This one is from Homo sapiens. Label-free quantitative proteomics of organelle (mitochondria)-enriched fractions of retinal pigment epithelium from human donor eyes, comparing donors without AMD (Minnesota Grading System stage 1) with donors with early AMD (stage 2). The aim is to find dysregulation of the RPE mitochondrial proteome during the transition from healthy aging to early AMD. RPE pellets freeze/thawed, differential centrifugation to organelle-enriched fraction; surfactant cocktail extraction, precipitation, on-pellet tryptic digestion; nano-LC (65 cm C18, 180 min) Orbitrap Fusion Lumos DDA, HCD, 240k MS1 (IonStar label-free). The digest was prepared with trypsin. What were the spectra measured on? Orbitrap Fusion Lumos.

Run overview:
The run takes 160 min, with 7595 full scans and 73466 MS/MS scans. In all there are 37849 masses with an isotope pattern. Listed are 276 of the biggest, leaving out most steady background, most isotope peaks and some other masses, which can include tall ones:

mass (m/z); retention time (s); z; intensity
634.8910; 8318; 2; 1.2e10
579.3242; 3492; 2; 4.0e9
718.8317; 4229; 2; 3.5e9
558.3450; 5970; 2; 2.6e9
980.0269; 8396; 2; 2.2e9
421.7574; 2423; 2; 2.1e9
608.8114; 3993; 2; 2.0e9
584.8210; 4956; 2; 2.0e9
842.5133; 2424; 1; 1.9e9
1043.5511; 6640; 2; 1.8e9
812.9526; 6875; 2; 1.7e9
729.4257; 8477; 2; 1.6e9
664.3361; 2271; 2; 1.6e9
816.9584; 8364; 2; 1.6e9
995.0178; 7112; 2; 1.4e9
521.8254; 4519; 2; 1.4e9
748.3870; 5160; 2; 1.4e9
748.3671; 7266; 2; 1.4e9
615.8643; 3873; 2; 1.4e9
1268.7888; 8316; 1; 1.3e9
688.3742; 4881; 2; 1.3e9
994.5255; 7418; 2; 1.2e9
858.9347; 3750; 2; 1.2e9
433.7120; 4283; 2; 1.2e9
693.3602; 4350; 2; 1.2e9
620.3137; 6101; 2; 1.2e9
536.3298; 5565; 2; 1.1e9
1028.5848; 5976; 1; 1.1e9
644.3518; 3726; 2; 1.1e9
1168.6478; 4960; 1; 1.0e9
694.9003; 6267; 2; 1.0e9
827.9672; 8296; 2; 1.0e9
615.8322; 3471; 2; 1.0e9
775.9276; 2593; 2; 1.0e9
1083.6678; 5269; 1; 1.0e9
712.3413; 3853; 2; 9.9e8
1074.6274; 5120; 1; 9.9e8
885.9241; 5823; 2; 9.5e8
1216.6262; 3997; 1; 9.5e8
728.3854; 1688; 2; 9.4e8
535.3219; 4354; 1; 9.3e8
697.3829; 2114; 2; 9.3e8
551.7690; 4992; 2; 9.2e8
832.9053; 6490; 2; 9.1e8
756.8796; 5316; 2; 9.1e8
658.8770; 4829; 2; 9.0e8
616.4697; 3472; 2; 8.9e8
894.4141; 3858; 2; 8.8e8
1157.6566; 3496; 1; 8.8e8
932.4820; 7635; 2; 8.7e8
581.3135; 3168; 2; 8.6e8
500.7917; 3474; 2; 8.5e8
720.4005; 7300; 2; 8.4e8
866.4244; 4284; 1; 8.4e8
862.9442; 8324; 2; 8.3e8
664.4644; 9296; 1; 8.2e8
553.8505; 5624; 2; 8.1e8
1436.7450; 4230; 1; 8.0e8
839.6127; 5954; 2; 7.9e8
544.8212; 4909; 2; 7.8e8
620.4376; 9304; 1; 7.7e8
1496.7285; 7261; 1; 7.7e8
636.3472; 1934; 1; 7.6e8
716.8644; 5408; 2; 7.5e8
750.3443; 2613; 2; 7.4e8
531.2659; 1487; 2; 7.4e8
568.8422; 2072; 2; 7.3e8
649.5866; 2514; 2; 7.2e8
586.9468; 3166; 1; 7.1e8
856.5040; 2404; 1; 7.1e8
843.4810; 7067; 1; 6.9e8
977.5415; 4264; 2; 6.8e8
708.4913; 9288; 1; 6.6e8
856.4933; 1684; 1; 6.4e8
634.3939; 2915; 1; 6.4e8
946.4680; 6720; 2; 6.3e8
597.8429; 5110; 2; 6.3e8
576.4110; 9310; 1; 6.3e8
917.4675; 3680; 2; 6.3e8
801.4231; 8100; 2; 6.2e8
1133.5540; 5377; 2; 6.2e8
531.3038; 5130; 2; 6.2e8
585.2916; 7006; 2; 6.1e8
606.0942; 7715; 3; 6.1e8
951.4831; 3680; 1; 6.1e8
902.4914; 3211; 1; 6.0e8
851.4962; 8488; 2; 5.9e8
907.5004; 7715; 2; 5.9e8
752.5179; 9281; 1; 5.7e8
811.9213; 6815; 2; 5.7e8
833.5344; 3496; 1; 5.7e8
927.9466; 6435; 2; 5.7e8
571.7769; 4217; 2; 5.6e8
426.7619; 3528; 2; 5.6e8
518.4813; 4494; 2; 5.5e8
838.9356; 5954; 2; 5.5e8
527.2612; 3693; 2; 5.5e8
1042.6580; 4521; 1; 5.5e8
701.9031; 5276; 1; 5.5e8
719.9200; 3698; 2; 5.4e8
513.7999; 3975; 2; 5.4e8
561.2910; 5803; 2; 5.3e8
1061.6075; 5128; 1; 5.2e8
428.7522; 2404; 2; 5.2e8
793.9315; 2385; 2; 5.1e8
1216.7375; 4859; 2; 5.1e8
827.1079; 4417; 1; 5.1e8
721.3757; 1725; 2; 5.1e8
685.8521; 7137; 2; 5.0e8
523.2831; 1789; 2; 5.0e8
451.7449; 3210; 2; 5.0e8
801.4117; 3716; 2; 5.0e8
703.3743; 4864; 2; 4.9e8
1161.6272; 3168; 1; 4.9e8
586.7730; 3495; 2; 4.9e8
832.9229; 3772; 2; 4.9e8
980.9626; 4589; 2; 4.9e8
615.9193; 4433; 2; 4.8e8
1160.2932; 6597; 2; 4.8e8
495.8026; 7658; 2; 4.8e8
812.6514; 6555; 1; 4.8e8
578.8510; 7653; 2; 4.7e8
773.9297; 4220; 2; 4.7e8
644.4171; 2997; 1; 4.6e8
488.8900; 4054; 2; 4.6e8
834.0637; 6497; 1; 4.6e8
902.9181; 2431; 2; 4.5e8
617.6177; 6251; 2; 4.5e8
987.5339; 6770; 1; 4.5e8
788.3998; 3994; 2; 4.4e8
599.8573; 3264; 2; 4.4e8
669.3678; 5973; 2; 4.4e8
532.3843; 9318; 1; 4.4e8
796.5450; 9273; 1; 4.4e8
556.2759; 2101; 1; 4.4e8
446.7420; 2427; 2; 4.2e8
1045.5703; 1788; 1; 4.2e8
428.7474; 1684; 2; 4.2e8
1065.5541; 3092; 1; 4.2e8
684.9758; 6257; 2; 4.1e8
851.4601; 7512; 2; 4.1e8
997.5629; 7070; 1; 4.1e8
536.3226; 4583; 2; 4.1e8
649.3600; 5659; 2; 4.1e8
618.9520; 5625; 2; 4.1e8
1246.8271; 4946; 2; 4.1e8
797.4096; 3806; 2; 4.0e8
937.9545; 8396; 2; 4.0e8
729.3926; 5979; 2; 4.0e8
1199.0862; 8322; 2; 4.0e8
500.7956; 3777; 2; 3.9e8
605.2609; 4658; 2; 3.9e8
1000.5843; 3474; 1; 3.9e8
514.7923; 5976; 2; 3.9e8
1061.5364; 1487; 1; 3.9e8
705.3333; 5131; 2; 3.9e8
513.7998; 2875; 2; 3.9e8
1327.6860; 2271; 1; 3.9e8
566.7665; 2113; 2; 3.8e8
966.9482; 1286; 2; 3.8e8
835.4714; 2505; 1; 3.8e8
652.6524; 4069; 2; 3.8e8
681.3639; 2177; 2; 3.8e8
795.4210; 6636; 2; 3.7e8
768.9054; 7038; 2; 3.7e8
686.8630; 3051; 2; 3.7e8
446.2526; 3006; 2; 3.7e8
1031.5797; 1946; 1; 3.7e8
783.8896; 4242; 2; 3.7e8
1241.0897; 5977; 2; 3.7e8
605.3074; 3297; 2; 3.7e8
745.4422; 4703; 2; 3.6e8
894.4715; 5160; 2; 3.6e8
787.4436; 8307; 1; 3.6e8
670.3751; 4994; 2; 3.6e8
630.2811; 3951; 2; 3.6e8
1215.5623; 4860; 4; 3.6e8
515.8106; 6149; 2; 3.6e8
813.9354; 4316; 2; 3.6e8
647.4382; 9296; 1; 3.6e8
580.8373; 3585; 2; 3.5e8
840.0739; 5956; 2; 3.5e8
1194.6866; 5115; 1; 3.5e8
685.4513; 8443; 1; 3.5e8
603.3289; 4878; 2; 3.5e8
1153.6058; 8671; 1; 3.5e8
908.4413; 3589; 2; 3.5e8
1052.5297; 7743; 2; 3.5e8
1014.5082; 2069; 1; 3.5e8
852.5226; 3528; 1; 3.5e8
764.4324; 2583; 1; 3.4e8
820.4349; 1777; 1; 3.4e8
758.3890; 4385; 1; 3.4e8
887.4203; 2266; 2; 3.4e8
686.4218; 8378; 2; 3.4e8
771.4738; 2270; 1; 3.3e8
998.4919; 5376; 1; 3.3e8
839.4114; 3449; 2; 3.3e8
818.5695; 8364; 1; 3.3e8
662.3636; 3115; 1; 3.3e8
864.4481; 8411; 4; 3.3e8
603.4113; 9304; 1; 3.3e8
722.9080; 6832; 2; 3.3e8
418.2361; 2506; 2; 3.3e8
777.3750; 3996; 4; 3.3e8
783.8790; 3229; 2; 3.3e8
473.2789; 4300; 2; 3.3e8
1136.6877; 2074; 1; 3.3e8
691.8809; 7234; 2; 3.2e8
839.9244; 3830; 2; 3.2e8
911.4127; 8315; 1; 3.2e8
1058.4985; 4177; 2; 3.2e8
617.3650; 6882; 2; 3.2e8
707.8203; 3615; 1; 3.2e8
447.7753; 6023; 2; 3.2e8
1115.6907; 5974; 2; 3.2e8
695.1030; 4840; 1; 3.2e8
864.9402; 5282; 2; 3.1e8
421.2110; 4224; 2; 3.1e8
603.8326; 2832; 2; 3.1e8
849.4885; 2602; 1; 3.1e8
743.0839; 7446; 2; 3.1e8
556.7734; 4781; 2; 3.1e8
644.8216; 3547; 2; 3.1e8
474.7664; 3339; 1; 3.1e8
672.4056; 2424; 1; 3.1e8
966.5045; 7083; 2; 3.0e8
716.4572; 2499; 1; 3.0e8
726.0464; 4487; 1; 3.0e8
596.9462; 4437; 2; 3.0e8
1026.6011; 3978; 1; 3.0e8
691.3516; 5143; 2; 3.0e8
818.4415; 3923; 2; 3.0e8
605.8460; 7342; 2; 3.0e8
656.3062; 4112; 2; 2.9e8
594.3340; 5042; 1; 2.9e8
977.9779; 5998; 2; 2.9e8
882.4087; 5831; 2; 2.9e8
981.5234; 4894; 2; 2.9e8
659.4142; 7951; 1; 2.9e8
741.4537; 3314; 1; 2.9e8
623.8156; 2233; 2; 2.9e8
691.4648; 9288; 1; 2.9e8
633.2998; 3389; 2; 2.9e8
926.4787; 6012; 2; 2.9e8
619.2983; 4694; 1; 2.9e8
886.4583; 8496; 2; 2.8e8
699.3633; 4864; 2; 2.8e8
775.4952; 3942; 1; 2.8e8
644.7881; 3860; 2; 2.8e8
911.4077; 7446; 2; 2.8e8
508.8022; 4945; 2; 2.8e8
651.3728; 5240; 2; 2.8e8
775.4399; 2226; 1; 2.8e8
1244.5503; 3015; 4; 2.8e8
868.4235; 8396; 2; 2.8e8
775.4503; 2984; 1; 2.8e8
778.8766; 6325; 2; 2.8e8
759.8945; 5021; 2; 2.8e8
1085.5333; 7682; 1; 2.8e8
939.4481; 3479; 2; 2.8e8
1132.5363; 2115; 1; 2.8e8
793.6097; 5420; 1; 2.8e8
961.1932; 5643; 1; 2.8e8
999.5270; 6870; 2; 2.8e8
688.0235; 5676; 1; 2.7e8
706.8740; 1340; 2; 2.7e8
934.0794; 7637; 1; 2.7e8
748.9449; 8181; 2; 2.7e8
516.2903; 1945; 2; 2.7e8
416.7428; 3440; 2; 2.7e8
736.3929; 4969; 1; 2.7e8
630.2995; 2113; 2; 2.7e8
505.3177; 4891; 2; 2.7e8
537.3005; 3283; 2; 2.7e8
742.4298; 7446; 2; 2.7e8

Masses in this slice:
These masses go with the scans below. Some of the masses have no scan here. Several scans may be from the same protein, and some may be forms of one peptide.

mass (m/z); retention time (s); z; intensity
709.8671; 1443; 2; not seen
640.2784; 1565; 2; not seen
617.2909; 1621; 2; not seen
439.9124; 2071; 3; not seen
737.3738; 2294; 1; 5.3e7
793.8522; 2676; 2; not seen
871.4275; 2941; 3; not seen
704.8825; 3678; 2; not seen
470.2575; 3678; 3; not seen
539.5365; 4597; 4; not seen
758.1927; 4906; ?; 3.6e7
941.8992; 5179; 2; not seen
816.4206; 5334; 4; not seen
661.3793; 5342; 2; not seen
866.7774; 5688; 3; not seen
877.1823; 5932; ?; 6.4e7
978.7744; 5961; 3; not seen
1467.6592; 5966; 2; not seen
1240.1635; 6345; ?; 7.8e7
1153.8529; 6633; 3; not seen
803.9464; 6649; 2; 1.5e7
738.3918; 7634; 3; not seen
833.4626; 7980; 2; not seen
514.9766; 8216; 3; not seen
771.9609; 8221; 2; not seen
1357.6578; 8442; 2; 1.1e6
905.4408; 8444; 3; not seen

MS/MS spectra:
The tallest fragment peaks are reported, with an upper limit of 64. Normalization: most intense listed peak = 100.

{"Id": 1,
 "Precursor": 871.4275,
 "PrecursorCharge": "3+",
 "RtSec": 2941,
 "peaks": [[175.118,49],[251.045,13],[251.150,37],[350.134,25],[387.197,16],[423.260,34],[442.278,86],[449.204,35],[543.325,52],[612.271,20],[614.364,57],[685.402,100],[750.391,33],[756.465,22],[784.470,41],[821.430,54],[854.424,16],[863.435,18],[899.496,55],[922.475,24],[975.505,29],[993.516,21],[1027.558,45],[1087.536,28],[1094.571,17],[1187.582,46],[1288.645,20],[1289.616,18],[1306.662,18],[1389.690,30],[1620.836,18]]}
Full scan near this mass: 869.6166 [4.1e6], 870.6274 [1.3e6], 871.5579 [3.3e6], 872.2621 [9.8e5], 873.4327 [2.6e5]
Candidates:
#1 LHTAANAAATATETTC(+57.02)QDVAATPVAR (very high, 99%)
From: Large ribosomal subunit protein mL65 (MRPS30, Q9NP92)
Fragment matches:
m/z 175.118: y1
m/z 442.278: y4
m/z 543.325: y5
m/z 614.364: y6
m/z 685.402: y7
m/z 784.470: y8
m/z 899.496: y9
m/z 1027.558: y10
m/z 1187.582: y11
m/z 1288.645: y12
m/z 1389.690: y13
m/z 251.150: b2
m/z 750.391: b8
m/z 821.430: b9
m/z 922.475: b10
m/z 993.516: b11
m/z 1094.571: b12
m/z 975.505: b11-H2O

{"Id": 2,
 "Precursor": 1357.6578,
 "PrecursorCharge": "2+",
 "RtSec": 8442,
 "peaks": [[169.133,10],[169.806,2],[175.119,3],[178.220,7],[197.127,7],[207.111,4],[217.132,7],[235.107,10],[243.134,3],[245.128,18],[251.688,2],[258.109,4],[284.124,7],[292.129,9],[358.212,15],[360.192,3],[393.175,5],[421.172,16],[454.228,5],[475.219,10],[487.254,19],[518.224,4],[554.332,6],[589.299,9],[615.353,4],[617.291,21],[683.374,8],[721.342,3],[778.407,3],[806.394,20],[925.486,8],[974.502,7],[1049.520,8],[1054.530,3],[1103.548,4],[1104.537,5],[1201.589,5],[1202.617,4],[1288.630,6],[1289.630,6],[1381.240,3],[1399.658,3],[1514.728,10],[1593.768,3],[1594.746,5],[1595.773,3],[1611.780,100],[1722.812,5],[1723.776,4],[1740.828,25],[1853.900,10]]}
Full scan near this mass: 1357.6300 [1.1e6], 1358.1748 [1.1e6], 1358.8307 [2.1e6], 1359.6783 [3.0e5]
Candidates:
#1 YAGEPVPFIEPPESFEFYAQQLR (very high, 99%)
From: Leucine-rich PPR motif-containing protein, mitochondrial (LRPPRC, P42704)
Fragment matches:
m/z 175.119: y1
m/z 615.353: y5
m/z 925.486: y7
m/z 1054.530: y8
m/z 1201.589: y9
m/z 1288.630: y10
m/z 1514.728: y12
m/z 1611.780: y13
m/z 806.394: y13²⁺
m/z 1740.828: y14
m/z 1853.900: y15
m/z 1049.520: y17²⁺
m/z 235.107: b2
m/z 292.129: b3
m/z 421.172: b4
m/z 518.224: b5
m/z 617.291: b6
m/z 974.502: b9
m/z 1103.548: b10
m/z 1399.658: y11-H2O
m/z 1593.768: y13-H2O
m/z 1594.746: y13-NH3
m/z 1722.812: y14-H2O
m/z 1723.776: y14-NH3
m/z 207.111: a2
m/z 393.175: a4
m/z 589.299: a6
m/z 169.133: int(PV-CO)
m/z 197.127: int(PV)
m/z 217.132: int(PF-CO)
m/z 243.134: int(IE)
m/z 245.128: int(PF)
m/z 258.109: int(AGE)
m/z 284.124: int(GEP)
m/z 358.212: int(PFI)
m/z 487.254: int(PFIE)
m/z 554.332: int(PVPFI)
m/z 683.374: int(PVPFIE)
m/z 1289.630: y10 iso1

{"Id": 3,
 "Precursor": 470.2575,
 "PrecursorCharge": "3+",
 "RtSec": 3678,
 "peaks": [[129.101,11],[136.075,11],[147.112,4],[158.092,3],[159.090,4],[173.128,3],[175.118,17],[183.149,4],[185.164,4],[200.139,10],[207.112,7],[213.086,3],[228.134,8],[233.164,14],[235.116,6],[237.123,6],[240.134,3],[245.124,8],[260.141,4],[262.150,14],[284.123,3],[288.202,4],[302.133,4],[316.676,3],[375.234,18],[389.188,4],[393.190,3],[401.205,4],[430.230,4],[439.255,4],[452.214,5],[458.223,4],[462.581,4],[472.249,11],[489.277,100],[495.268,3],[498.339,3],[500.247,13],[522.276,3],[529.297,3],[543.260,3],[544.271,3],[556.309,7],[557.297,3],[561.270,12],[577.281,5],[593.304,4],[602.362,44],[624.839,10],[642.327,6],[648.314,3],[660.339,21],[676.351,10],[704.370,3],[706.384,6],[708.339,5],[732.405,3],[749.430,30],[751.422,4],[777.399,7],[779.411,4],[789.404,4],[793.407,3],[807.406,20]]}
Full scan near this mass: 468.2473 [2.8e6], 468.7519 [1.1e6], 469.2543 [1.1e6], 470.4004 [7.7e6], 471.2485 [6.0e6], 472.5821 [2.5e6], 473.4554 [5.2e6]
Candidates:
#1 MKETAVFINISR (very high, 99%)
From: Glyoxylate reductase/hydroxypyruvate reductase (GRHPR, Q9UBQ7)
Fragment matches:
m/z 175.118: y1
m/z 262.150: y2
m/z 375.234: y3
m/z 489.277: y4
m/z 602.362: y5
m/z 749.430: y6
m/z 260.141: b2
m/z 389.188: b3
m/z 561.270: b5
m/z 660.339: b6
m/z 807.406: b7
m/z 158.092: y1-NH3
m/z 245.124: y2-NH3
m/z 472.249: y4-NH3
m/z 732.405: y6-NH3
m/z 543.260: b5-H2O
m/z 642.327: b6-H2O
m/z 779.411: a7
m/z 200.139: int(IN-CO)
m/z 228.134: int(IN)
m/z 284.123: int(ETA-H2O)
m/z 302.133: int(ETA)
m/z 401.205: int(ETAV)
m/z 430.230: int(KETA)

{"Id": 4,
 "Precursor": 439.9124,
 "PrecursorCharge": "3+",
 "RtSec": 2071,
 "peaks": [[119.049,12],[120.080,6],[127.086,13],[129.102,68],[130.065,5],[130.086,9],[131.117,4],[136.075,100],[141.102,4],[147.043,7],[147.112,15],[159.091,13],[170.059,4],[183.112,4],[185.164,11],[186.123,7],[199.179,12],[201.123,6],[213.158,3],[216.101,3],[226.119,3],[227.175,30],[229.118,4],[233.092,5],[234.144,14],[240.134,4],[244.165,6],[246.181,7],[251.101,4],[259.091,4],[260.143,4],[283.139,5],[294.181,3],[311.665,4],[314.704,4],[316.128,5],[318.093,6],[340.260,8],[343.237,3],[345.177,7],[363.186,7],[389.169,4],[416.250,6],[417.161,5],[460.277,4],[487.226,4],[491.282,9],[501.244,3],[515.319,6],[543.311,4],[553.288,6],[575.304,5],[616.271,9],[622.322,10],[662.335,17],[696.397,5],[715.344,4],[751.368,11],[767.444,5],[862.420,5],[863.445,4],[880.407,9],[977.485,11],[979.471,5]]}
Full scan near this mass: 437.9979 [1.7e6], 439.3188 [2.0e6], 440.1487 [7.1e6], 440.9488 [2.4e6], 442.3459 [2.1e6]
Candidates:
#1 IVKDSLSDDVVK (very high, 99%)
From: Hydroxysteroid dehydrogenase-like protein 2 (HSDL2, Q6YN16)
Fragment matches:
m/z 147.112: y1
m/z 246.181: y2
m/z 460.277: y4
m/z 575.304: y5
m/z 662.335: y6
m/z 977.485: y9
m/z 553.288: y10²⁺
m/z 213.158: b2
m/z 543.311: b5
m/z 129.102: y1-H2O
m/z 130.086: y1-NH3
m/z 185.164: a2
m/z 515.319: a5

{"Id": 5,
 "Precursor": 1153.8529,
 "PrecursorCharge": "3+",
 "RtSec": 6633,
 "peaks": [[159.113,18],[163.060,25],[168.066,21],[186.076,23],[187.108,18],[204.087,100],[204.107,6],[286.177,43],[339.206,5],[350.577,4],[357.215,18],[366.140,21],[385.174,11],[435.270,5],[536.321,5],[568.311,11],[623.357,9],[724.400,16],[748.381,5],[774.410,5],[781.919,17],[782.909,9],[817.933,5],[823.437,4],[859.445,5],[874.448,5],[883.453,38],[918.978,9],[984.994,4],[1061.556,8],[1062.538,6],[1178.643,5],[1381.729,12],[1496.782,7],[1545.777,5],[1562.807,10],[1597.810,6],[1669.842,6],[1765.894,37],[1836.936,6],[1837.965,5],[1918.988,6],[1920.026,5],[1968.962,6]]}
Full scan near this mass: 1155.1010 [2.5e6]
Candidates:
#1 SVVAPATDGGLN(+1540.53)LTSTFLR (high, 90%)
From: Prostaglandin-H2 D-isomerase (PTGDS, P41222)
Fragment matches:
m/z 435.270: y3
m/z 536.321: y4
m/z 623.357: y5
m/z 724.400: y6
m/z 1178.643: y11
m/z 1562.807: y15
m/z 781.919: y15²⁺
m/z 187.108: b2
m/z 286.177: b3
m/z 357.215: b4
m/z 1545.777: y15-NH3
m/z 339.206: b4-H2O
m/z 159.113: a2
m/z 168.066: HexNAc-2H2O
m/z 186.076: HexNAc-H2O
m/z 204.087: HexNAc
m/z 366.140: HexHexNAc
m/z 1061.556: Y1²⁺
m/z 1918.988: Y0
m/z 385.174: int(PATD)

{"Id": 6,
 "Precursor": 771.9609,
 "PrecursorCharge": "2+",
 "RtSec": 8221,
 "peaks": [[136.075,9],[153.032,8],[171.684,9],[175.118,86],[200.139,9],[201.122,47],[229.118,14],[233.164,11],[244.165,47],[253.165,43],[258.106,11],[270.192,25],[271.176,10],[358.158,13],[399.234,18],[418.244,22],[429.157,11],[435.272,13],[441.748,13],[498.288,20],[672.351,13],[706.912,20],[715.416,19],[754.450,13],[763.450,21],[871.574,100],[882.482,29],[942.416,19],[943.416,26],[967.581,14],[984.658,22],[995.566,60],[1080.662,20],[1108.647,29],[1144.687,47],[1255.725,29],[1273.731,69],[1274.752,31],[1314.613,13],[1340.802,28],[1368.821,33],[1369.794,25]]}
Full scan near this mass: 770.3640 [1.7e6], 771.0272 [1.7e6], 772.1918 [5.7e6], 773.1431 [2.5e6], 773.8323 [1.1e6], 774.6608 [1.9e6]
Candidates:
#1 LREC(+57.02)LPLIIFLR (very high, 99%)
From: Small ribosomal subunit protein eS4, X isoform (RPS4X, P62701)
Fragment matches:
m/z 175.118: y1
m/z 435.272: y3
m/z 871.574: y7
m/z 984.658: y8
m/z 1144.687: y9
m/z 1273.731: y10
m/z 715.416: y11²⁺
m/z 270.192: b2
m/z 399.234: b3
m/z 672.351: b5
m/z 882.482: b7
m/z 441.748: b7²⁺
m/z 995.566: b8
m/z 498.288: b8²⁺
m/z 1108.647: b9
m/z 1255.725: b10
m/z 1368.821: b11
m/z 271.176: y2-NH3
m/z 418.244: y3-NH3
m/z 706.912: y11-NH3²⁺
m/z 253.165: b2-NH3
m/z 1080.662: a9
m/z 1340.802: a11
m/z 763.450: parent-NH3²⁺

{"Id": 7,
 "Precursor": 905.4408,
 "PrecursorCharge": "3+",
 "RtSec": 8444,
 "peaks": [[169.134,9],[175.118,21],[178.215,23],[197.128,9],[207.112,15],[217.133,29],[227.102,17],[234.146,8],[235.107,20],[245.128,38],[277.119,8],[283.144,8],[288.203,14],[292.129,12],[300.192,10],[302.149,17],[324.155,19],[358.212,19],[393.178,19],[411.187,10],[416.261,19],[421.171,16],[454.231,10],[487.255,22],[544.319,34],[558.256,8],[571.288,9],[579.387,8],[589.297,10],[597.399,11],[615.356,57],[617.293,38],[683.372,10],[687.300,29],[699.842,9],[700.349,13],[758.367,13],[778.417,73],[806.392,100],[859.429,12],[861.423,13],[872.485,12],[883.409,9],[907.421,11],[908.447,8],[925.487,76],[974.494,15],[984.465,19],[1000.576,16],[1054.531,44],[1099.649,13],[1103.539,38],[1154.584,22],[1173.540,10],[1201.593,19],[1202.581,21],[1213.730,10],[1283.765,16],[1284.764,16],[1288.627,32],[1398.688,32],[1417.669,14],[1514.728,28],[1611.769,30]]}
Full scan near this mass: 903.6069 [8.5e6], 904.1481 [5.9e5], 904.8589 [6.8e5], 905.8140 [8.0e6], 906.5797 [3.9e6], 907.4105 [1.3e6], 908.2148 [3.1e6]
The same neutral mass as scan 2, in a different charge state and at about the same time. Recurring here: that scan's y5, y7, y8, y9, y10, y12, y13 and y13²⁺.
Candidates:
#1 YAGEPVPFIEPPESFEFYAQQLR (very high, 99%)
From: Leucine-rich PPR motif-containing protein, mitochondrial (LRPPRC, P42704)
Fragment matches:
m/z 175.118: y1
m/z 288.203: y2
m/z 416.261: y3
m/z 544.319: y4
m/z 615.356: y5
m/z 778.417: y6
m/z 925.487: y7
m/z 1054.531: y8
m/z 1201.593: y9
m/z 1288.627: y10
m/z 1417.669: y11
m/z 1514.728: y12
m/z 1611.769: y13
m/z 806.392: y13²⁺
m/z 235.107: b2
m/z 292.129: b3
m/z 421.171: b4
m/z 617.293: b6
m/z 861.423: b8
m/z 974.494: b9
m/z 1103.539: b10
m/z 207.112: a2
m/z 393.178: a4
m/z 589.297: a6
m/z 169.134: int(PV-CO)
m/z 197.128: int(PV)
m/z 217.133: int(PF-CO)
m/z 227.102: int(EP)
m/z 245.128: int(PF)
m/z 277.119: int(FE)
m/z 324.155: int(EPP)
m/z 358.212: int(PFI)
m/z 411.187: int(PPES)
m/z 487.255: int(PFIE)
m/z 558.256: int(PPESF)
m/z 683.372: int(PVPFIE)
m/z 687.300: int(PPESFE)

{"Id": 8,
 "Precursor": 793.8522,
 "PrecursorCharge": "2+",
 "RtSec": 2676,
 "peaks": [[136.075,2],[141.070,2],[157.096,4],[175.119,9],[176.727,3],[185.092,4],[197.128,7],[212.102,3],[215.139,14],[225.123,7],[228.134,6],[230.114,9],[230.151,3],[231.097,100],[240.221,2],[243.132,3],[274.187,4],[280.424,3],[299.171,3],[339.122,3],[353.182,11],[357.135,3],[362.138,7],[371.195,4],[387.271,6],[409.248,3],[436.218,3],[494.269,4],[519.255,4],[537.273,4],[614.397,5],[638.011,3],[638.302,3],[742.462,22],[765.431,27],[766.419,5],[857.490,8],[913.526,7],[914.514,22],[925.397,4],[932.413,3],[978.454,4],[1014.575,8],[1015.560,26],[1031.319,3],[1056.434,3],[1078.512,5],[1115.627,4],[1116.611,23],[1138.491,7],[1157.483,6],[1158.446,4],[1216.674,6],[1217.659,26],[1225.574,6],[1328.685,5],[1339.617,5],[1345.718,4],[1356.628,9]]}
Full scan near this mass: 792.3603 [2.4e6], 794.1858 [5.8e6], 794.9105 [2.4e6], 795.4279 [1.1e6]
Candidates:
#1 TKSESTSGATQFMPD (moderate, 65%)
From: MICOS complex subunit MIC27 (APOOL, Q6UXV4), if the peptide is right
Fragment matches:
m/z 231.097: y2
m/z 362.138: y3
m/z 230.151: b2
m/z 1078.512: b11
m/z 1225.574: b12
m/z 1356.628: b13
m/z 299.171: b3-H2O
m/z 212.102: int(GAT-H2O)
m/z 230.114: int(GAT)

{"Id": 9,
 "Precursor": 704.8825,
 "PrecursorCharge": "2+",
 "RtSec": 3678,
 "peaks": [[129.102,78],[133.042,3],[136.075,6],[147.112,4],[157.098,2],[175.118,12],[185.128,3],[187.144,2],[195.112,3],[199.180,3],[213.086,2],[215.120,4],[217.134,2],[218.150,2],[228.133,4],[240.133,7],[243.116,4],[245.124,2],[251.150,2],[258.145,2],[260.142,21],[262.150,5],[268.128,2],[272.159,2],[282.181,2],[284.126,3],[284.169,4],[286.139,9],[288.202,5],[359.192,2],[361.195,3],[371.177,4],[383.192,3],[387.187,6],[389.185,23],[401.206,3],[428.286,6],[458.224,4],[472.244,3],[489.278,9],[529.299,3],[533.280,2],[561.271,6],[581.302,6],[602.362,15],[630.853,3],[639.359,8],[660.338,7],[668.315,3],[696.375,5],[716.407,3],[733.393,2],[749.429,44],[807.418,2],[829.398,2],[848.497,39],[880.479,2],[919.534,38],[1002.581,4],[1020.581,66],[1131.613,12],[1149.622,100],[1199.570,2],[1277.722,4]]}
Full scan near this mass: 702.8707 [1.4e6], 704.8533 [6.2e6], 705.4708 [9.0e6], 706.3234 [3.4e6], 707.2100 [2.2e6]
Same neutral mass as scan 3, at another charge and at about the same time. Recurring here: scan 3's b3, b5, b6, y1, y2, y4, y5 and y6.
Candidates:
#1 MKETAVFINISR (very high, 99%)
From: Glyoxylate reductase/hydroxypyruvate reductase (GRHPR, Q9UBQ7)
Fragment matches:
m/z 175.118: y1
m/z 262.150: y2
m/z 489.278: y4
m/z 602.362: y5
m/z 749.429: y6
m/z 848.497: y7
m/z 919.534: y8
m/z 1020.581: y9
m/z 1149.622: y10
m/z 1277.722: y11
m/z 639.359: y11²⁺
m/z 260.142: b2
m/z 389.185: b3
m/z 561.271: b5
m/z 660.338: b6
m/z 245.124: y2-NH3
m/z 1002.581: y9-H2O
m/z 1131.613: y10-H2O
m/z 630.853: y11-NH3²⁺
m/z 243.116: b2-NH3
m/z 371.177: b3-H2O
m/z 696.375: parent-NH3²⁺
m/z 228.133: int(IN)
m/z 240.133: int(KE-H2O)
m/z 258.145: int(KE)
m/z 272.159: int(TAV)
m/z 359.192: int(KET)
m/z 401.206: int(ETAV)

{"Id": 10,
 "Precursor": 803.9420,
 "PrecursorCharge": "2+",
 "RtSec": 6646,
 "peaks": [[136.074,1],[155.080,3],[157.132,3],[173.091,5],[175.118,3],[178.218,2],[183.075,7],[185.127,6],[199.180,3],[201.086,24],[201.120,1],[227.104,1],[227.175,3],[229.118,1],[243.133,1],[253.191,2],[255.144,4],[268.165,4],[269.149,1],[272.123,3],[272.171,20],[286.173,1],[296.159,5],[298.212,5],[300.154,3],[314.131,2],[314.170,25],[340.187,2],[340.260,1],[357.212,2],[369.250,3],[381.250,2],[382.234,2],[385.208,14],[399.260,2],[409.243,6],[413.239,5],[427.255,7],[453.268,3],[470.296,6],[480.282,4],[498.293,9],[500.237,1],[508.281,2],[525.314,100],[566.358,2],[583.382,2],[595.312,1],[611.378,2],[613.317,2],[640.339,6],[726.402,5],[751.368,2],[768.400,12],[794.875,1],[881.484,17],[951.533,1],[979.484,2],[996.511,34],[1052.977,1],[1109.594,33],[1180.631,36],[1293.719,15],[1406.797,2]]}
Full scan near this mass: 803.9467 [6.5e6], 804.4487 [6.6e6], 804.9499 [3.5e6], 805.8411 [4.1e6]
Candidates:
#1 EAILALDIQDPGVPR (very high, 99%)
From: Semaphorin-4A (SEMA4A, Q9H3S1)
Fragment matches:
m/z 175.118: y1
m/z 272.171: y2
m/z 525.314: y5
m/z 640.339: y6
m/z 768.400: y7
m/z 881.484: y8
m/z 996.511: y9
m/z 1109.594: y10
m/z 1180.631: y11
m/z 1293.719: y12
m/z 1406.797: y13
m/z 201.086: b2
m/z 314.170: b3
m/z 427.255: b4
m/z 498.293: b5
m/z 611.378: b6
m/z 726.402: b7
m/z 255.144: y2-NH3
m/z 751.368: y7-NH3
m/z 979.484: y9-NH3
m/z 183.075: b2-H2O
m/z 296.159: b3-H2O
m/z 409.243: b4-H2O
m/z 480.282: b5-H2O
m/z 173.091: a2
m/z 286.173: a3
m/z 399.260: a4
m/z 470.296: a5
m/z 583.382: a6
m/z 155.080: int(PG)
m/z 157.132: int(AI-CO)
m/z 185.127: int(AI)
m/z 199.180: int(IL-CO)
m/z 227.175: int(IL)
m/z 229.118: int(LD)
m/z 298.212: int(AIL)
m/z 300.154: int(ALD)
m/z 369.250: int(AILA)
m/z 413.239: int(LALD)

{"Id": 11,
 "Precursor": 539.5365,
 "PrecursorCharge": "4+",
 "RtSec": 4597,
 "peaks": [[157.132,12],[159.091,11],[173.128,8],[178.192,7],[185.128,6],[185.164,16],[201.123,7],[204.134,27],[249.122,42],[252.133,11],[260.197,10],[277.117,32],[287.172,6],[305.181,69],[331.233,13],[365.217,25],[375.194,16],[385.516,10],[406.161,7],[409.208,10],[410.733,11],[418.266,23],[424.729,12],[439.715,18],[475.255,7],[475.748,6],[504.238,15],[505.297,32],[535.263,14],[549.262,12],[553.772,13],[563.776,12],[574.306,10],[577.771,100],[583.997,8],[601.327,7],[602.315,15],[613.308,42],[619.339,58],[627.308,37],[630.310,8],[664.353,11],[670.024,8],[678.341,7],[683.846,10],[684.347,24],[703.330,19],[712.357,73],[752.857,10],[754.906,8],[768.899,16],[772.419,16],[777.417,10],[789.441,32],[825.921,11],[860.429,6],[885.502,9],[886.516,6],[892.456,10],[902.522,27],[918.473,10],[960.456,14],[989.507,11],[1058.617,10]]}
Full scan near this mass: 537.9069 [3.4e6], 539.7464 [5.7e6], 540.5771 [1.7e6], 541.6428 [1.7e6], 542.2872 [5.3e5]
Candidates:
#1 FEEPRPGFHGVLGINSITGK (very high, 99%)
From: Anoctamin-10 (ANO10, Q9NW15)
Fragment matches:
m/z 204.134: y2
m/z 305.181: y3
m/z 418.266: y4
m/z 505.297: y5
m/z 619.339: y6
m/z 789.441: y8
m/z 902.522: y9
m/z 1058.617: y11
m/z 583.997: y17³⁺
m/z 670.024: y19³⁺
m/z 277.117: b2
m/z 406.161: b3
m/z 960.456: b8
m/z 549.262: b9²⁺
m/z 577.771: b10²⁺
m/z 385.516: b10³⁺
m/z 627.308: b11²⁺
m/z 683.846: b12²⁺
m/z 712.357: b13²⁺
m/z 768.899: b14²⁺
m/z 825.921: b15²⁺
m/z 287.172: y3-H2O
m/z 201.123: y4-NH3²⁺
m/z 601.327: y6-H2O
m/z 602.315: y6-NH3
m/z 772.419: y8-NH3
m/z 885.502: y9-NH3
m/z 860.429: b16-H2O²⁺
m/z 249.122: a2

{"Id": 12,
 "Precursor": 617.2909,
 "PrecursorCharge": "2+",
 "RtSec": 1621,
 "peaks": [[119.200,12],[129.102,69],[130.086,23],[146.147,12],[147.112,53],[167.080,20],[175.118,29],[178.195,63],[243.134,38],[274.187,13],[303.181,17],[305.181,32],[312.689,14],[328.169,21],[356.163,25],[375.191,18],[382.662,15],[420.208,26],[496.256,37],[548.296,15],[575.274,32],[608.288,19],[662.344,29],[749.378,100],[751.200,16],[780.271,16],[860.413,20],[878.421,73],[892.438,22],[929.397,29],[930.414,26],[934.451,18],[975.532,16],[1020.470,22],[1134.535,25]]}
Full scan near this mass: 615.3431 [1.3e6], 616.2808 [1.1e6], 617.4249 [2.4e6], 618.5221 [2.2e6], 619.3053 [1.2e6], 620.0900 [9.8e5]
Candidates:
#1 (-17.03)-QMLESNKDSAK (very high, 99%)
From: AP-3 complex subunit beta-1 (AP3B1, O00203)
Fragment matches:
m/z 147.112: y1
m/z 305.181: y3
m/z 420.208: y4
m/z 548.296: y5
m/z 662.344: y6
m/z 749.378: y7
m/z 375.191: y7²⁺
m/z 878.421: y8
m/z 496.256: y9²⁺
m/z 356.163: b3
m/z 929.397: b8
m/z 129.102: y1-H2O
m/z 130.086: y1-NH3
m/z 860.413: y8-H2O
m/z 328.169: a3
m/z 608.288: parent-H2O²⁺
m/z 243.134: int(LE)

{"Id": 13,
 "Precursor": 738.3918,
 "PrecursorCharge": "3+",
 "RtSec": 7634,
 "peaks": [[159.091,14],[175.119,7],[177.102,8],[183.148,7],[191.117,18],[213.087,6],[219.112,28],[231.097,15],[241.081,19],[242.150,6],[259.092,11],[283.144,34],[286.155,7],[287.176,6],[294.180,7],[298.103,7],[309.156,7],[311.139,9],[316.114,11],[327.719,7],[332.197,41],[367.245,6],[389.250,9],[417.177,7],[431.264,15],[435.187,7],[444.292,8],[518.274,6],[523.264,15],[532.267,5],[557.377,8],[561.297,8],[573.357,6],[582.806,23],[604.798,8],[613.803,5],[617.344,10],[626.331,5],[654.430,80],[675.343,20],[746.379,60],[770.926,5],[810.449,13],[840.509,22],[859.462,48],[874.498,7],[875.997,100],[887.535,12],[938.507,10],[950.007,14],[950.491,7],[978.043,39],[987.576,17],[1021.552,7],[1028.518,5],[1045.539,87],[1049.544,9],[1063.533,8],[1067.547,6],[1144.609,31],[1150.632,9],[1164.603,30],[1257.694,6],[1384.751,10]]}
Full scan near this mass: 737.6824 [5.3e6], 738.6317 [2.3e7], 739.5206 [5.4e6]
Candidates:
#1 EEGFPIRPHYFWPLLVGR (very high, 99%)
From: Leucine-rich PPR motif-containing protein, mitochondrial (LRPPRC, P42704)
Fragment matches:
m/z 175.119: y1
m/z 444.292: y4
m/z 557.377: y5
m/z 654.430: y6
m/z 327.719: y6²⁺
m/z 840.509: y7
m/z 987.576: y8
m/z 1150.632: y9
m/z 1384.751: y11
m/z 770.926: y12²⁺
m/z 875.997: y14²⁺
m/z 978.043: y16²⁺
m/z 259.092: b2
m/z 316.114: b3
m/z 1063.533: b9
m/z 532.267: b9²⁺
m/z 613.803: b10²⁺
m/z 241.081: b2-H2O
m/z 298.103: b3-H2O
m/z 523.264: b9-H2O²⁺
m/z 604.798: b10-H2O²⁺
m/z 231.097: a2
m/z 283.144: int(YF-CO)
m/z 311.139: int(YF)
m/z 367.245: int(PIR)
m/z 159.091: W immonium
Probably co-isolated: AFIVWLANGDTLR, 2+, precursor 738.40. Ions: b2 219.112, b3 332.197, y3 389.250, b4 431.264, y5 561.297, b5 617.344, y6 675.343, y7 746.379, y8 859.462, y9 1045.539, y10 1144.609, y11 1257.694

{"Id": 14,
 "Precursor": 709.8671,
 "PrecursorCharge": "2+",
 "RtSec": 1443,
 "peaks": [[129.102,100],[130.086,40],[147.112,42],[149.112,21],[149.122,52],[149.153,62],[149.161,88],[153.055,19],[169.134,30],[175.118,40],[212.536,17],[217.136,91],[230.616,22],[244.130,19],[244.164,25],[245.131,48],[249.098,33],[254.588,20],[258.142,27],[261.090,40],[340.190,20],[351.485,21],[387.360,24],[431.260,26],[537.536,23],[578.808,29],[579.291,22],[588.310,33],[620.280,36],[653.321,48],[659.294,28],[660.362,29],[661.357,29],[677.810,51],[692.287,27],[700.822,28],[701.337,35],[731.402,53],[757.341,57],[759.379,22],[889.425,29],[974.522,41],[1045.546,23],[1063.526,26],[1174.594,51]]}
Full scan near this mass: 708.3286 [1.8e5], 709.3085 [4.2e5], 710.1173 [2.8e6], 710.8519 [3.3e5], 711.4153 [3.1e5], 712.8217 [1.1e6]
Candidates:
#1 LMEADKAQTGQVK (very high, 99%)
From: Multidrug resistance-associated protein 1 (ABCC1, P33527)
Fragment matches:
m/z 147.112: y1
m/z 431.260: y4
m/z 660.362: y6
m/z 731.402: y7
m/z 974.522: y9
m/z 1045.546: y10
m/z 1174.594: y11
m/z 653.321: y12²⁺
m/z 245.131: b2
m/z 759.379: b7
m/z 129.102: y1-H2O
m/z 130.086: y1-NH3
m/z 578.808: y11-H2O²⁺
m/z 579.291: y11-NH3²⁺
m/z 217.136: a2

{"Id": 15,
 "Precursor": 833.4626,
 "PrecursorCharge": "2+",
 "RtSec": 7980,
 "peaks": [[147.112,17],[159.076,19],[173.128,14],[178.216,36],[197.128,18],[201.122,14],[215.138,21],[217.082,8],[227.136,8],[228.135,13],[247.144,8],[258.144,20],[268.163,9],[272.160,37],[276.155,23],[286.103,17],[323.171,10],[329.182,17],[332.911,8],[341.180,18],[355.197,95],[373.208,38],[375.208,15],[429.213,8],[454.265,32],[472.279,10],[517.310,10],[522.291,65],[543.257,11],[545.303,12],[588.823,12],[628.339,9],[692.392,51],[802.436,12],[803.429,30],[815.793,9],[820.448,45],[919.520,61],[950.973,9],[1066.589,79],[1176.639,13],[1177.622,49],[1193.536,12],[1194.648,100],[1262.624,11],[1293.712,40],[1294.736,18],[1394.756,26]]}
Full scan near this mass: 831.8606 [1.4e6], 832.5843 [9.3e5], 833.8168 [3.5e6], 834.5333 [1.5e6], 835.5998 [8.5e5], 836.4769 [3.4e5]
Candidates:
#1 SALTVQFVQGIFVEK (very high, 99%)
From: Ras-related protein Rap-1b (RAP1B, P61224) (or a close relative)
Fragment matches:
m/z 147.112: y1
m/z 276.155: y2
m/z 522.291: y4
m/z 692.392: y6
m/z 820.448: y7
m/z 919.520: y8
m/z 1066.589: y9
m/z 1194.648: y10
m/z 1293.712: y11
m/z 1394.756: y12
m/z 159.076: b2
m/z 272.160: b3
m/z 373.208: b4
m/z 472.279: b5
m/z 258.144: y2-H2O
m/z 802.436: y7-H2O
m/z 803.429: y7-NH3
m/z 1176.639: y10-H2O
m/z 1177.622: y10-NH3
m/z 588.823: y10-H2O²⁺
m/z 355.197: b4-H2O
m/z 454.265: b5-H2O
m/z 173.128: int(TV-CO)
m/z 197.128: int(LT-H2O)
m/z 201.122: int(TV)
m/z 215.138: int(LT)
m/z 228.135: int(VQ)
m/z 247.144: int(FV)
m/z 329.182: int(TVQ)

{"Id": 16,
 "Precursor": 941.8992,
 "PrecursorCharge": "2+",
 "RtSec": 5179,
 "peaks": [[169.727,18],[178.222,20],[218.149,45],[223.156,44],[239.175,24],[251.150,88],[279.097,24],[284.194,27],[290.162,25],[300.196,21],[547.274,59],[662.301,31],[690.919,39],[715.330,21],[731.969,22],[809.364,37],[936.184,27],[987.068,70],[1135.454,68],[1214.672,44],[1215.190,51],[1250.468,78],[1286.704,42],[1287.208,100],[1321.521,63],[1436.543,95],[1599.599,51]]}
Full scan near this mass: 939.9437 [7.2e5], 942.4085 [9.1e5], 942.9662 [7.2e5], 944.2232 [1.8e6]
Candidates: unidentified

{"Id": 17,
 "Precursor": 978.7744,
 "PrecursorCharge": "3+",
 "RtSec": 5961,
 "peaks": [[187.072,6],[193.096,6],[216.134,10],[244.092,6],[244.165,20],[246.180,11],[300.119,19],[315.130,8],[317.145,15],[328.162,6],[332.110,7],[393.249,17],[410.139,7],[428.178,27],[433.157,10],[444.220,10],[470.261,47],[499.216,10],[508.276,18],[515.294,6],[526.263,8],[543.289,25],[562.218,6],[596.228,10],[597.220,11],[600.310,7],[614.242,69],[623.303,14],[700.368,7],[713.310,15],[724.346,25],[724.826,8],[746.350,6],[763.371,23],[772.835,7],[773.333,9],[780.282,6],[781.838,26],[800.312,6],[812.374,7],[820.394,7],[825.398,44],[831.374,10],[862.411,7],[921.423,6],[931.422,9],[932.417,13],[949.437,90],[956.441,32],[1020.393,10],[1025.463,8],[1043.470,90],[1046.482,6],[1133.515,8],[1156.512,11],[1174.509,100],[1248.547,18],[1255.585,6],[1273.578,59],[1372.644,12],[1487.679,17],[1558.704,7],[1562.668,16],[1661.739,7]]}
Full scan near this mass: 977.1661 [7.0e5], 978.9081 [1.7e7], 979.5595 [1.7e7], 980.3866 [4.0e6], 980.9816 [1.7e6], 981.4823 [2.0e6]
Candidates:
#1 SKGGNVGYGEPSDQADVVMSMTTDDFVK (very high, 99%)
From: Hydroxysteroid dehydrogenase-like protein 2 (HSDL2, Q6YN16)
Fragment matches:
m/z 246.180: y2
m/z 393.249: y3
m/z 508.276: y4
m/z 623.303: y5
m/z 724.346: y6
m/z 825.398: y7
m/z 956.441: y8
m/z 1043.470: y9
m/z 1174.509: y10
m/z 1273.578: y11
m/z 1372.644: y12
m/z 1487.679: y13
m/z 1558.704: y14
m/z 216.134: b2
m/z 444.220: b5
m/z 543.289: b6
m/z 600.310: b7
m/z 763.371: b8
m/z 820.394: b9
m/z 949.437: b10
m/z 1046.482: b11
m/z 1133.515: b12
m/z 1248.547: b13
m/z 1562.668: b16
m/z 781.838: b16²⁺
m/z 1661.739: b17
m/z 831.374: b17²⁺
m/z 1156.512: b23²⁺
m/z 1025.463: y9-H2O
m/z 526.263: b6-NH3
m/z 746.350: b8-NH3
m/z 931.422: b10-H2O
m/z 932.417: b10-NH3
m/z 772.835: b16-H2O²⁺
m/z 515.294: a6
m/z 187.072: int(GE)
m/z 244.092: int(DQ)
m/z 300.119: int(PSD)
m/z 315.130: int(DQA)
m/z 328.162: int(GGNV)
m/z 332.110: int(TDD)
m/z 428.178: int(PSDQ)
m/z 433.157: int(TTDD)
m/z 499.216: int(PSDQA)
m/z 614.242: int(PSDQAD)
m/z 773.333: b16-H2O²⁺ iso1

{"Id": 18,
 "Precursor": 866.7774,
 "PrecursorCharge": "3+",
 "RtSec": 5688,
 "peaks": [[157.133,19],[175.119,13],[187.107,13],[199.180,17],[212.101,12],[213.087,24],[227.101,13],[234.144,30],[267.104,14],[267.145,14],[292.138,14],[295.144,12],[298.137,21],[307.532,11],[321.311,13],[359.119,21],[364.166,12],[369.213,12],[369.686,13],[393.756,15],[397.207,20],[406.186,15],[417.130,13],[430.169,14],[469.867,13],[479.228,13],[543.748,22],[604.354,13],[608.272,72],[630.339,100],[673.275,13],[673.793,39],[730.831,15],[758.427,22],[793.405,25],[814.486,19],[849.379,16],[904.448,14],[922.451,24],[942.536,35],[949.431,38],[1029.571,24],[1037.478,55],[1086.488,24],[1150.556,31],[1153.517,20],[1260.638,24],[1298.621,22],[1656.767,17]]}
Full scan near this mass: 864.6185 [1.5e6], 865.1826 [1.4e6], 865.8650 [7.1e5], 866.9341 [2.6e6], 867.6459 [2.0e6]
Candidates:
#1 AIKPGHPLQPDFFLDEYPEAVSK (high, 90%)
From: Hydroxysteroid dehydrogenase-like protein 2 (HSDL2, Q6YN16)
Fragment matches:
m/z 234.144: y2
m/z 267.145: y5²⁺
m/z 630.339: y6
m/z 793.405: y7
m/z 397.207: y7²⁺
m/z 922.451: y8
m/z 1037.478: y9
m/z 1150.556: y10
m/z 1656.767: y14
m/z 604.354: b6
m/z 814.486: b8
m/z 942.536: b9
m/z 904.448: y8-H2O
m/z 157.133: a2
m/z 292.138: int(PGH)
m/z 298.137: int(PEA)

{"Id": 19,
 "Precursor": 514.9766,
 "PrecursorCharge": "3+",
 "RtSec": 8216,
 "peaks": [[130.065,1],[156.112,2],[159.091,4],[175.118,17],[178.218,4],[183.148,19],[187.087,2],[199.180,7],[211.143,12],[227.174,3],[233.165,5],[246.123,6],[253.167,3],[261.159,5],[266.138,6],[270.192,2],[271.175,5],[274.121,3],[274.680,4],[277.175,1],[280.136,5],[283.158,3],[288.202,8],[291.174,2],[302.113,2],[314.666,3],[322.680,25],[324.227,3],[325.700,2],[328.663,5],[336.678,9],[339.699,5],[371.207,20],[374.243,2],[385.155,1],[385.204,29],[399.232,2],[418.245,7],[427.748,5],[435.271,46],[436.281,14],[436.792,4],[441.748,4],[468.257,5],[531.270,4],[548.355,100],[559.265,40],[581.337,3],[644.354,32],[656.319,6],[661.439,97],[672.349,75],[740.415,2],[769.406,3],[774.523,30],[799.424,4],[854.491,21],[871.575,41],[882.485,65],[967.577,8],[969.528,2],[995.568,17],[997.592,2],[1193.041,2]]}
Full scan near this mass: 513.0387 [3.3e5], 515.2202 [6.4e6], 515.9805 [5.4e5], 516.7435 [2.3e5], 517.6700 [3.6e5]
The same neutral mass as scan 6, in a different charge state and at about the same time. Recurring here: that scan's b3, b5, b7, b7²⁺, b8, y1, y3 and y7.
Candidates:
#1 LREC(+57.02)LPLIIFLR (very high, 99%)
From: Small ribosomal subunit protein eS4, X isoform (RPS4X, P62701)
Fragment matches:
m/z 175.118: y1
m/z 288.202: y2
m/z 435.271: y3
m/z 548.355: y4
m/z 274.680: y4²⁺
m/z 661.439: y5
m/z 774.523: y6
m/z 871.575: y7
m/z 270.192: b2
m/z 399.232: b3
m/z 559.265: b4
m/z 280.136: b4²⁺
m/z 672.349: b5
m/z 336.678: b5²⁺
m/z 769.406: b6
m/z 385.204: b6²⁺
m/z 882.485: b7
m/z 441.748: b7²⁺
m/z 995.568: b8
m/z 271.175: y2-NH3
m/z 418.245: y3-NH3
m/z 253.167: b2-NH3
m/z 531.270: a4
m/z 644.354: a5
m/z 854.491: a7
m/z 967.577: a8
m/z 183.148: int(LP-CO)
m/z 199.180: int(LI-CO)
m/z 211.143: int(LP)
m/z 227.174: int(LI)
m/z 233.165: int(IF-CO)
m/z 261.159: int(IF)
m/z 274.121: int(C(+57.02)L)
m/z 324.227: int(LPL)
m/z 374.243: int(IIF)

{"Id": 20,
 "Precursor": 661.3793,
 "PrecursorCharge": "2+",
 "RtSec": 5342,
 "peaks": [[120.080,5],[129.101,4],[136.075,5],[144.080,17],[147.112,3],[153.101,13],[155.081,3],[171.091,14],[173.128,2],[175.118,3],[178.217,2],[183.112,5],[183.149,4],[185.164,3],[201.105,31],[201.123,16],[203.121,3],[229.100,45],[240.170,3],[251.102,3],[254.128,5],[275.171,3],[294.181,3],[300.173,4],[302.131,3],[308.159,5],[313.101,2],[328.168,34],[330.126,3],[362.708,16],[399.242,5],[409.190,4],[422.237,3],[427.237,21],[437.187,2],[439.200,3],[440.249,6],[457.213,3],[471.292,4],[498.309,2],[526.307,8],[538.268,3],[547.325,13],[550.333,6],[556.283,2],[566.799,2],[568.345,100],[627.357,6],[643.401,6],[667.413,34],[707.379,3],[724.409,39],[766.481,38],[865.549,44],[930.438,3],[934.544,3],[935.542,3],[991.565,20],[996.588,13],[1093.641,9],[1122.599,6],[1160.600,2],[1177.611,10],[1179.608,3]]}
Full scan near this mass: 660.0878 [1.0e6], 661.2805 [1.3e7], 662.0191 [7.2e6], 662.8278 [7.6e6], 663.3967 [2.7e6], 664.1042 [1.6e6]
Candidates:
#1 EVPMVVVPPVGAK (very high, 99%)
From: Ribosome-binding protein 1 (RRBP1, Q9P2E9)
Fragment matches:
m/z 147.112: y1
m/z 275.171: y3
m/z 471.292: y5
m/z 568.345: y6
m/z 667.413: y7
m/z 766.481: y8
m/z 865.549: y9
m/z 996.588: y10
m/z 1093.641: y11
m/z 547.325: y11²⁺
m/z 457.213: b4
m/z 556.283: b5
m/z 129.101: y1-H2O
m/z 308.159: b3-H2O
m/z 439.200: b4-H2O
m/z 538.268: b5-H2O
m/z 201.123: a2
m/z 201.105: int(PM-CO)
m/z 229.100: int(PM)
m/z 294.181: int(VPP)
m/z 328.168: int(VPM)
m/z 422.237: int(PPVGA)
m/z 427.237: int(VPMV)
m/z 526.307: int(PMVVV)

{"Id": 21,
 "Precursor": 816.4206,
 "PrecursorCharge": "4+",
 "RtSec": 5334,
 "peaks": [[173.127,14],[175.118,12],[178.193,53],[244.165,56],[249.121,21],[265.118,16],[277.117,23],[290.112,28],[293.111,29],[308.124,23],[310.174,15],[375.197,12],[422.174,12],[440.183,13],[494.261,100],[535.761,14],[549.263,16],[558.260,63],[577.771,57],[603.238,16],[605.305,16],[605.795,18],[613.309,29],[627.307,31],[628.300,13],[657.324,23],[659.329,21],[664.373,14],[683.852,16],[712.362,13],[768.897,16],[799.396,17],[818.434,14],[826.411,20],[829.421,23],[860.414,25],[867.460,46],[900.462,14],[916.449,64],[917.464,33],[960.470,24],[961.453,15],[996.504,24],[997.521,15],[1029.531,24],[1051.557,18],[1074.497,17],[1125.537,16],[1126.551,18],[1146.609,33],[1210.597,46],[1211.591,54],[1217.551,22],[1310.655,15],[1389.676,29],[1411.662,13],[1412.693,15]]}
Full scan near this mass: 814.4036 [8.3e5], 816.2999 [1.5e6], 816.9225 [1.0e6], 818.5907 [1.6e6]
Candidates:
#1 FEEPRPGFHGVLGINSITGKEEPLYPSYK at M+1 (high, 95%)
From: Anoctamin-10 (ANO10, Q9NW15)
Fragment matches:
m/z 310.174: y2
m/z 494.261: y4
m/z 657.324: y5
m/z 867.460: y7
m/z 996.504: y8
m/z 1125.537: y9
m/z 1310.655: y11
m/z 277.117: b2
m/z 960.470: b8
m/z 549.263: b9²⁺
m/z 577.771: b10²⁺
m/z 627.307: b11²⁺
m/z 683.852: b12²⁺
m/z 712.362: b13²⁺
m/z 768.897: b14²⁺
m/z 917.464: b17-NH3²⁺
m/z 249.121: a2

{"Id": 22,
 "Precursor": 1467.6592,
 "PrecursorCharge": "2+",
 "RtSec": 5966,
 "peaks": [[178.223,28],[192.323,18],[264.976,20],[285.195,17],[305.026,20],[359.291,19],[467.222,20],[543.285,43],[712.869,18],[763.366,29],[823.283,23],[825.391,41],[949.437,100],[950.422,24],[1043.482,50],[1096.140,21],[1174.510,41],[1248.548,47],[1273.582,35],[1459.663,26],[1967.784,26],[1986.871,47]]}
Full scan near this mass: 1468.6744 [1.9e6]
The same neutral mass as scan 17, at another charge and at about the same time. The peaks in common include scan 17's b6, b8, b10, b13, y7, y9, y10 and y11.
Candidates:
#1 SKGGNVGYGEPSDQADVVMSMTTDDFVK (high, 90%)
From: Hydroxysteroid dehydrogenase-like protein 2 (HSDL2, Q6YN16)
Fragment matches:
m/z 825.391: y7
m/z 1043.482: y9
m/z 1174.510: y10
m/z 1273.582: y11
m/z 543.285: b6
m/z 763.366: b8
m/z 949.437: b10
m/z 1248.548: b13

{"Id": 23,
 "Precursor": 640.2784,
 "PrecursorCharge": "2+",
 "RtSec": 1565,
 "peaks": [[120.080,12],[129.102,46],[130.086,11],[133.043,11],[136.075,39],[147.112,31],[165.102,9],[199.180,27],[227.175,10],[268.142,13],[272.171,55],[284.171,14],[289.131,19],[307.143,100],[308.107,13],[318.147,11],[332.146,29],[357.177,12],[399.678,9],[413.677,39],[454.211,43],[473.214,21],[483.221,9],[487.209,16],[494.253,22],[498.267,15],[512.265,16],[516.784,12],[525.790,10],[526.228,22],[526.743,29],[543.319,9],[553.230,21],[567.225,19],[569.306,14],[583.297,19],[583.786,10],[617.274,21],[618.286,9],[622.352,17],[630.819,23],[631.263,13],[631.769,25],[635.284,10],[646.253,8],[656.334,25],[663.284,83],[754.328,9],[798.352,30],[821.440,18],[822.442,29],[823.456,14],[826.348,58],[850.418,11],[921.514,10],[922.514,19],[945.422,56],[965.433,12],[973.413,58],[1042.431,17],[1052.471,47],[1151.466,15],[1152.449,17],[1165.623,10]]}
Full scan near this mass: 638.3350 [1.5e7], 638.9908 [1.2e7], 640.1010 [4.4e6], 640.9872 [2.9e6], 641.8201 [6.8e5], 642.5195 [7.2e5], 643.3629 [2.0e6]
Candidates:
#1 (-17.03)-QREEHYFC(+57.02)K (very high, 99%)
From: ADP-ribose glycohydrolase MACROD1 (MACROD1, Q9BQ69)
Fragment matches:
m/z 147.112: y1
m/z 307.143: y2
m/z 454.211: y3
m/z 617.274: y4
m/z 754.328: y5
m/z 268.142: b2
m/z 526.228: b4
m/z 663.284: b5
m/z 332.146: b5²⁺
m/z 826.348: b6
m/z 413.677: b6²⁺
m/z 973.413: b7
m/z 487.209: b7²⁺
m/z 567.225: b8²⁺
m/z 129.102: y1-H2O
m/z 130.086: y1-NH3
m/z 289.131: y2-H2O
m/z 646.253: b5-NH3
m/z 798.352: a6
m/z 945.422: a7
m/z 631.769: parent-NH3²⁺
m/z 308.107: int(FC(+57.02))
m/z 120.080: F immonium
m/z 133.043: C(cam) immonium
m/z 136.075: Y immonium

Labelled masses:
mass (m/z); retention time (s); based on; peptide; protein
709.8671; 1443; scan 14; LMEADKAQTGQVK; ABCC1
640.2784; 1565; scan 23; (-17.03)-QREEHYFC(+57.02)K; MACROD1
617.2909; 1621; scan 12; (-17.03)-QMLESNKDSAK; AP3B1
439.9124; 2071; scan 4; IVKDSLSDDVVK; HSDL2
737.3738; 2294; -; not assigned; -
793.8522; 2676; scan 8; TKSESTSGATQFMPD (uncertain); APOOL, if the peptide is right
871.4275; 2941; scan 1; LHTAANAAATATETTC(+57.02)QDVAATPVAR; MRPS30
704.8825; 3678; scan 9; MKETAVFINISR; GRHPR
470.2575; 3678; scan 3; MKETAVFINISR; GRHPR
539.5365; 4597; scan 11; FEEPRPGFHGVLGINSITGK; ANO10
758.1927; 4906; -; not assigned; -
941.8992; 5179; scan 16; not assigned; -
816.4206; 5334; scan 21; FEEPRPGFHGVLGINSITGKEEPLYPSYK at M+1; ANO10
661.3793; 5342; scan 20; EVPMVVVPPVGAK; RRBP1
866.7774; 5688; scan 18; AIKPGHPLQPDFFLDEYPEAVSK; HSDL2
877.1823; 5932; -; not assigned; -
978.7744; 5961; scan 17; SKGGNVGYGEPSDQADVVMSMTTDDFVK; HSDL2
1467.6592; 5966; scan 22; SKGGNVGYGEPSDQADVVMSMTTDDFVK; HSDL2
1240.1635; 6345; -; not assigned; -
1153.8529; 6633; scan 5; SVVAPATDGGLN(+1540.53)LTSTFLR; PTGDS
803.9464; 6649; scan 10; EAILALDIQDPGVPR; SEMA4A
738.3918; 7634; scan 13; EEGFPIRPHYFWPLLVGR; LRPPRC
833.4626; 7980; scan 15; SALTVQFVQGIFVEK; RAP1B (or a close relative)
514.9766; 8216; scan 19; LREC(+57.02)LPLIIFLR; RPS4X
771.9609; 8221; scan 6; LREC(+57.02)LPLIIFLR; RPS4X
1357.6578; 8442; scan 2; YAGEPVPFIEPPESFEFYAQQLR; LRPPRC
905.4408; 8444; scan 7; YAGEPVPFIEPPESFEFYAQQLR; LRPPRC

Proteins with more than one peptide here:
- Scans 2, 7 and 13: 2 peptides of Leucine-rich PPR motif-containing protein, mitochondrial (LRPPRC, P42704). These scans cover residues 432-449 and 1365-1387 of its 1394 residues.
- Scans 4, 17, 18 and 22: 3 peptides of Hydroxysteroid dehydrogenase-like protein 2 (HSDL2, Q6YN16). These scans cover residues 261-283, 316-327 and 351-378 of its 418 residues.
- Scans 11 and 21: 2 peptides of Anoctamin-10 (ANO10, Q9NW15). These scans cover residues 281-309 of its 660 residues.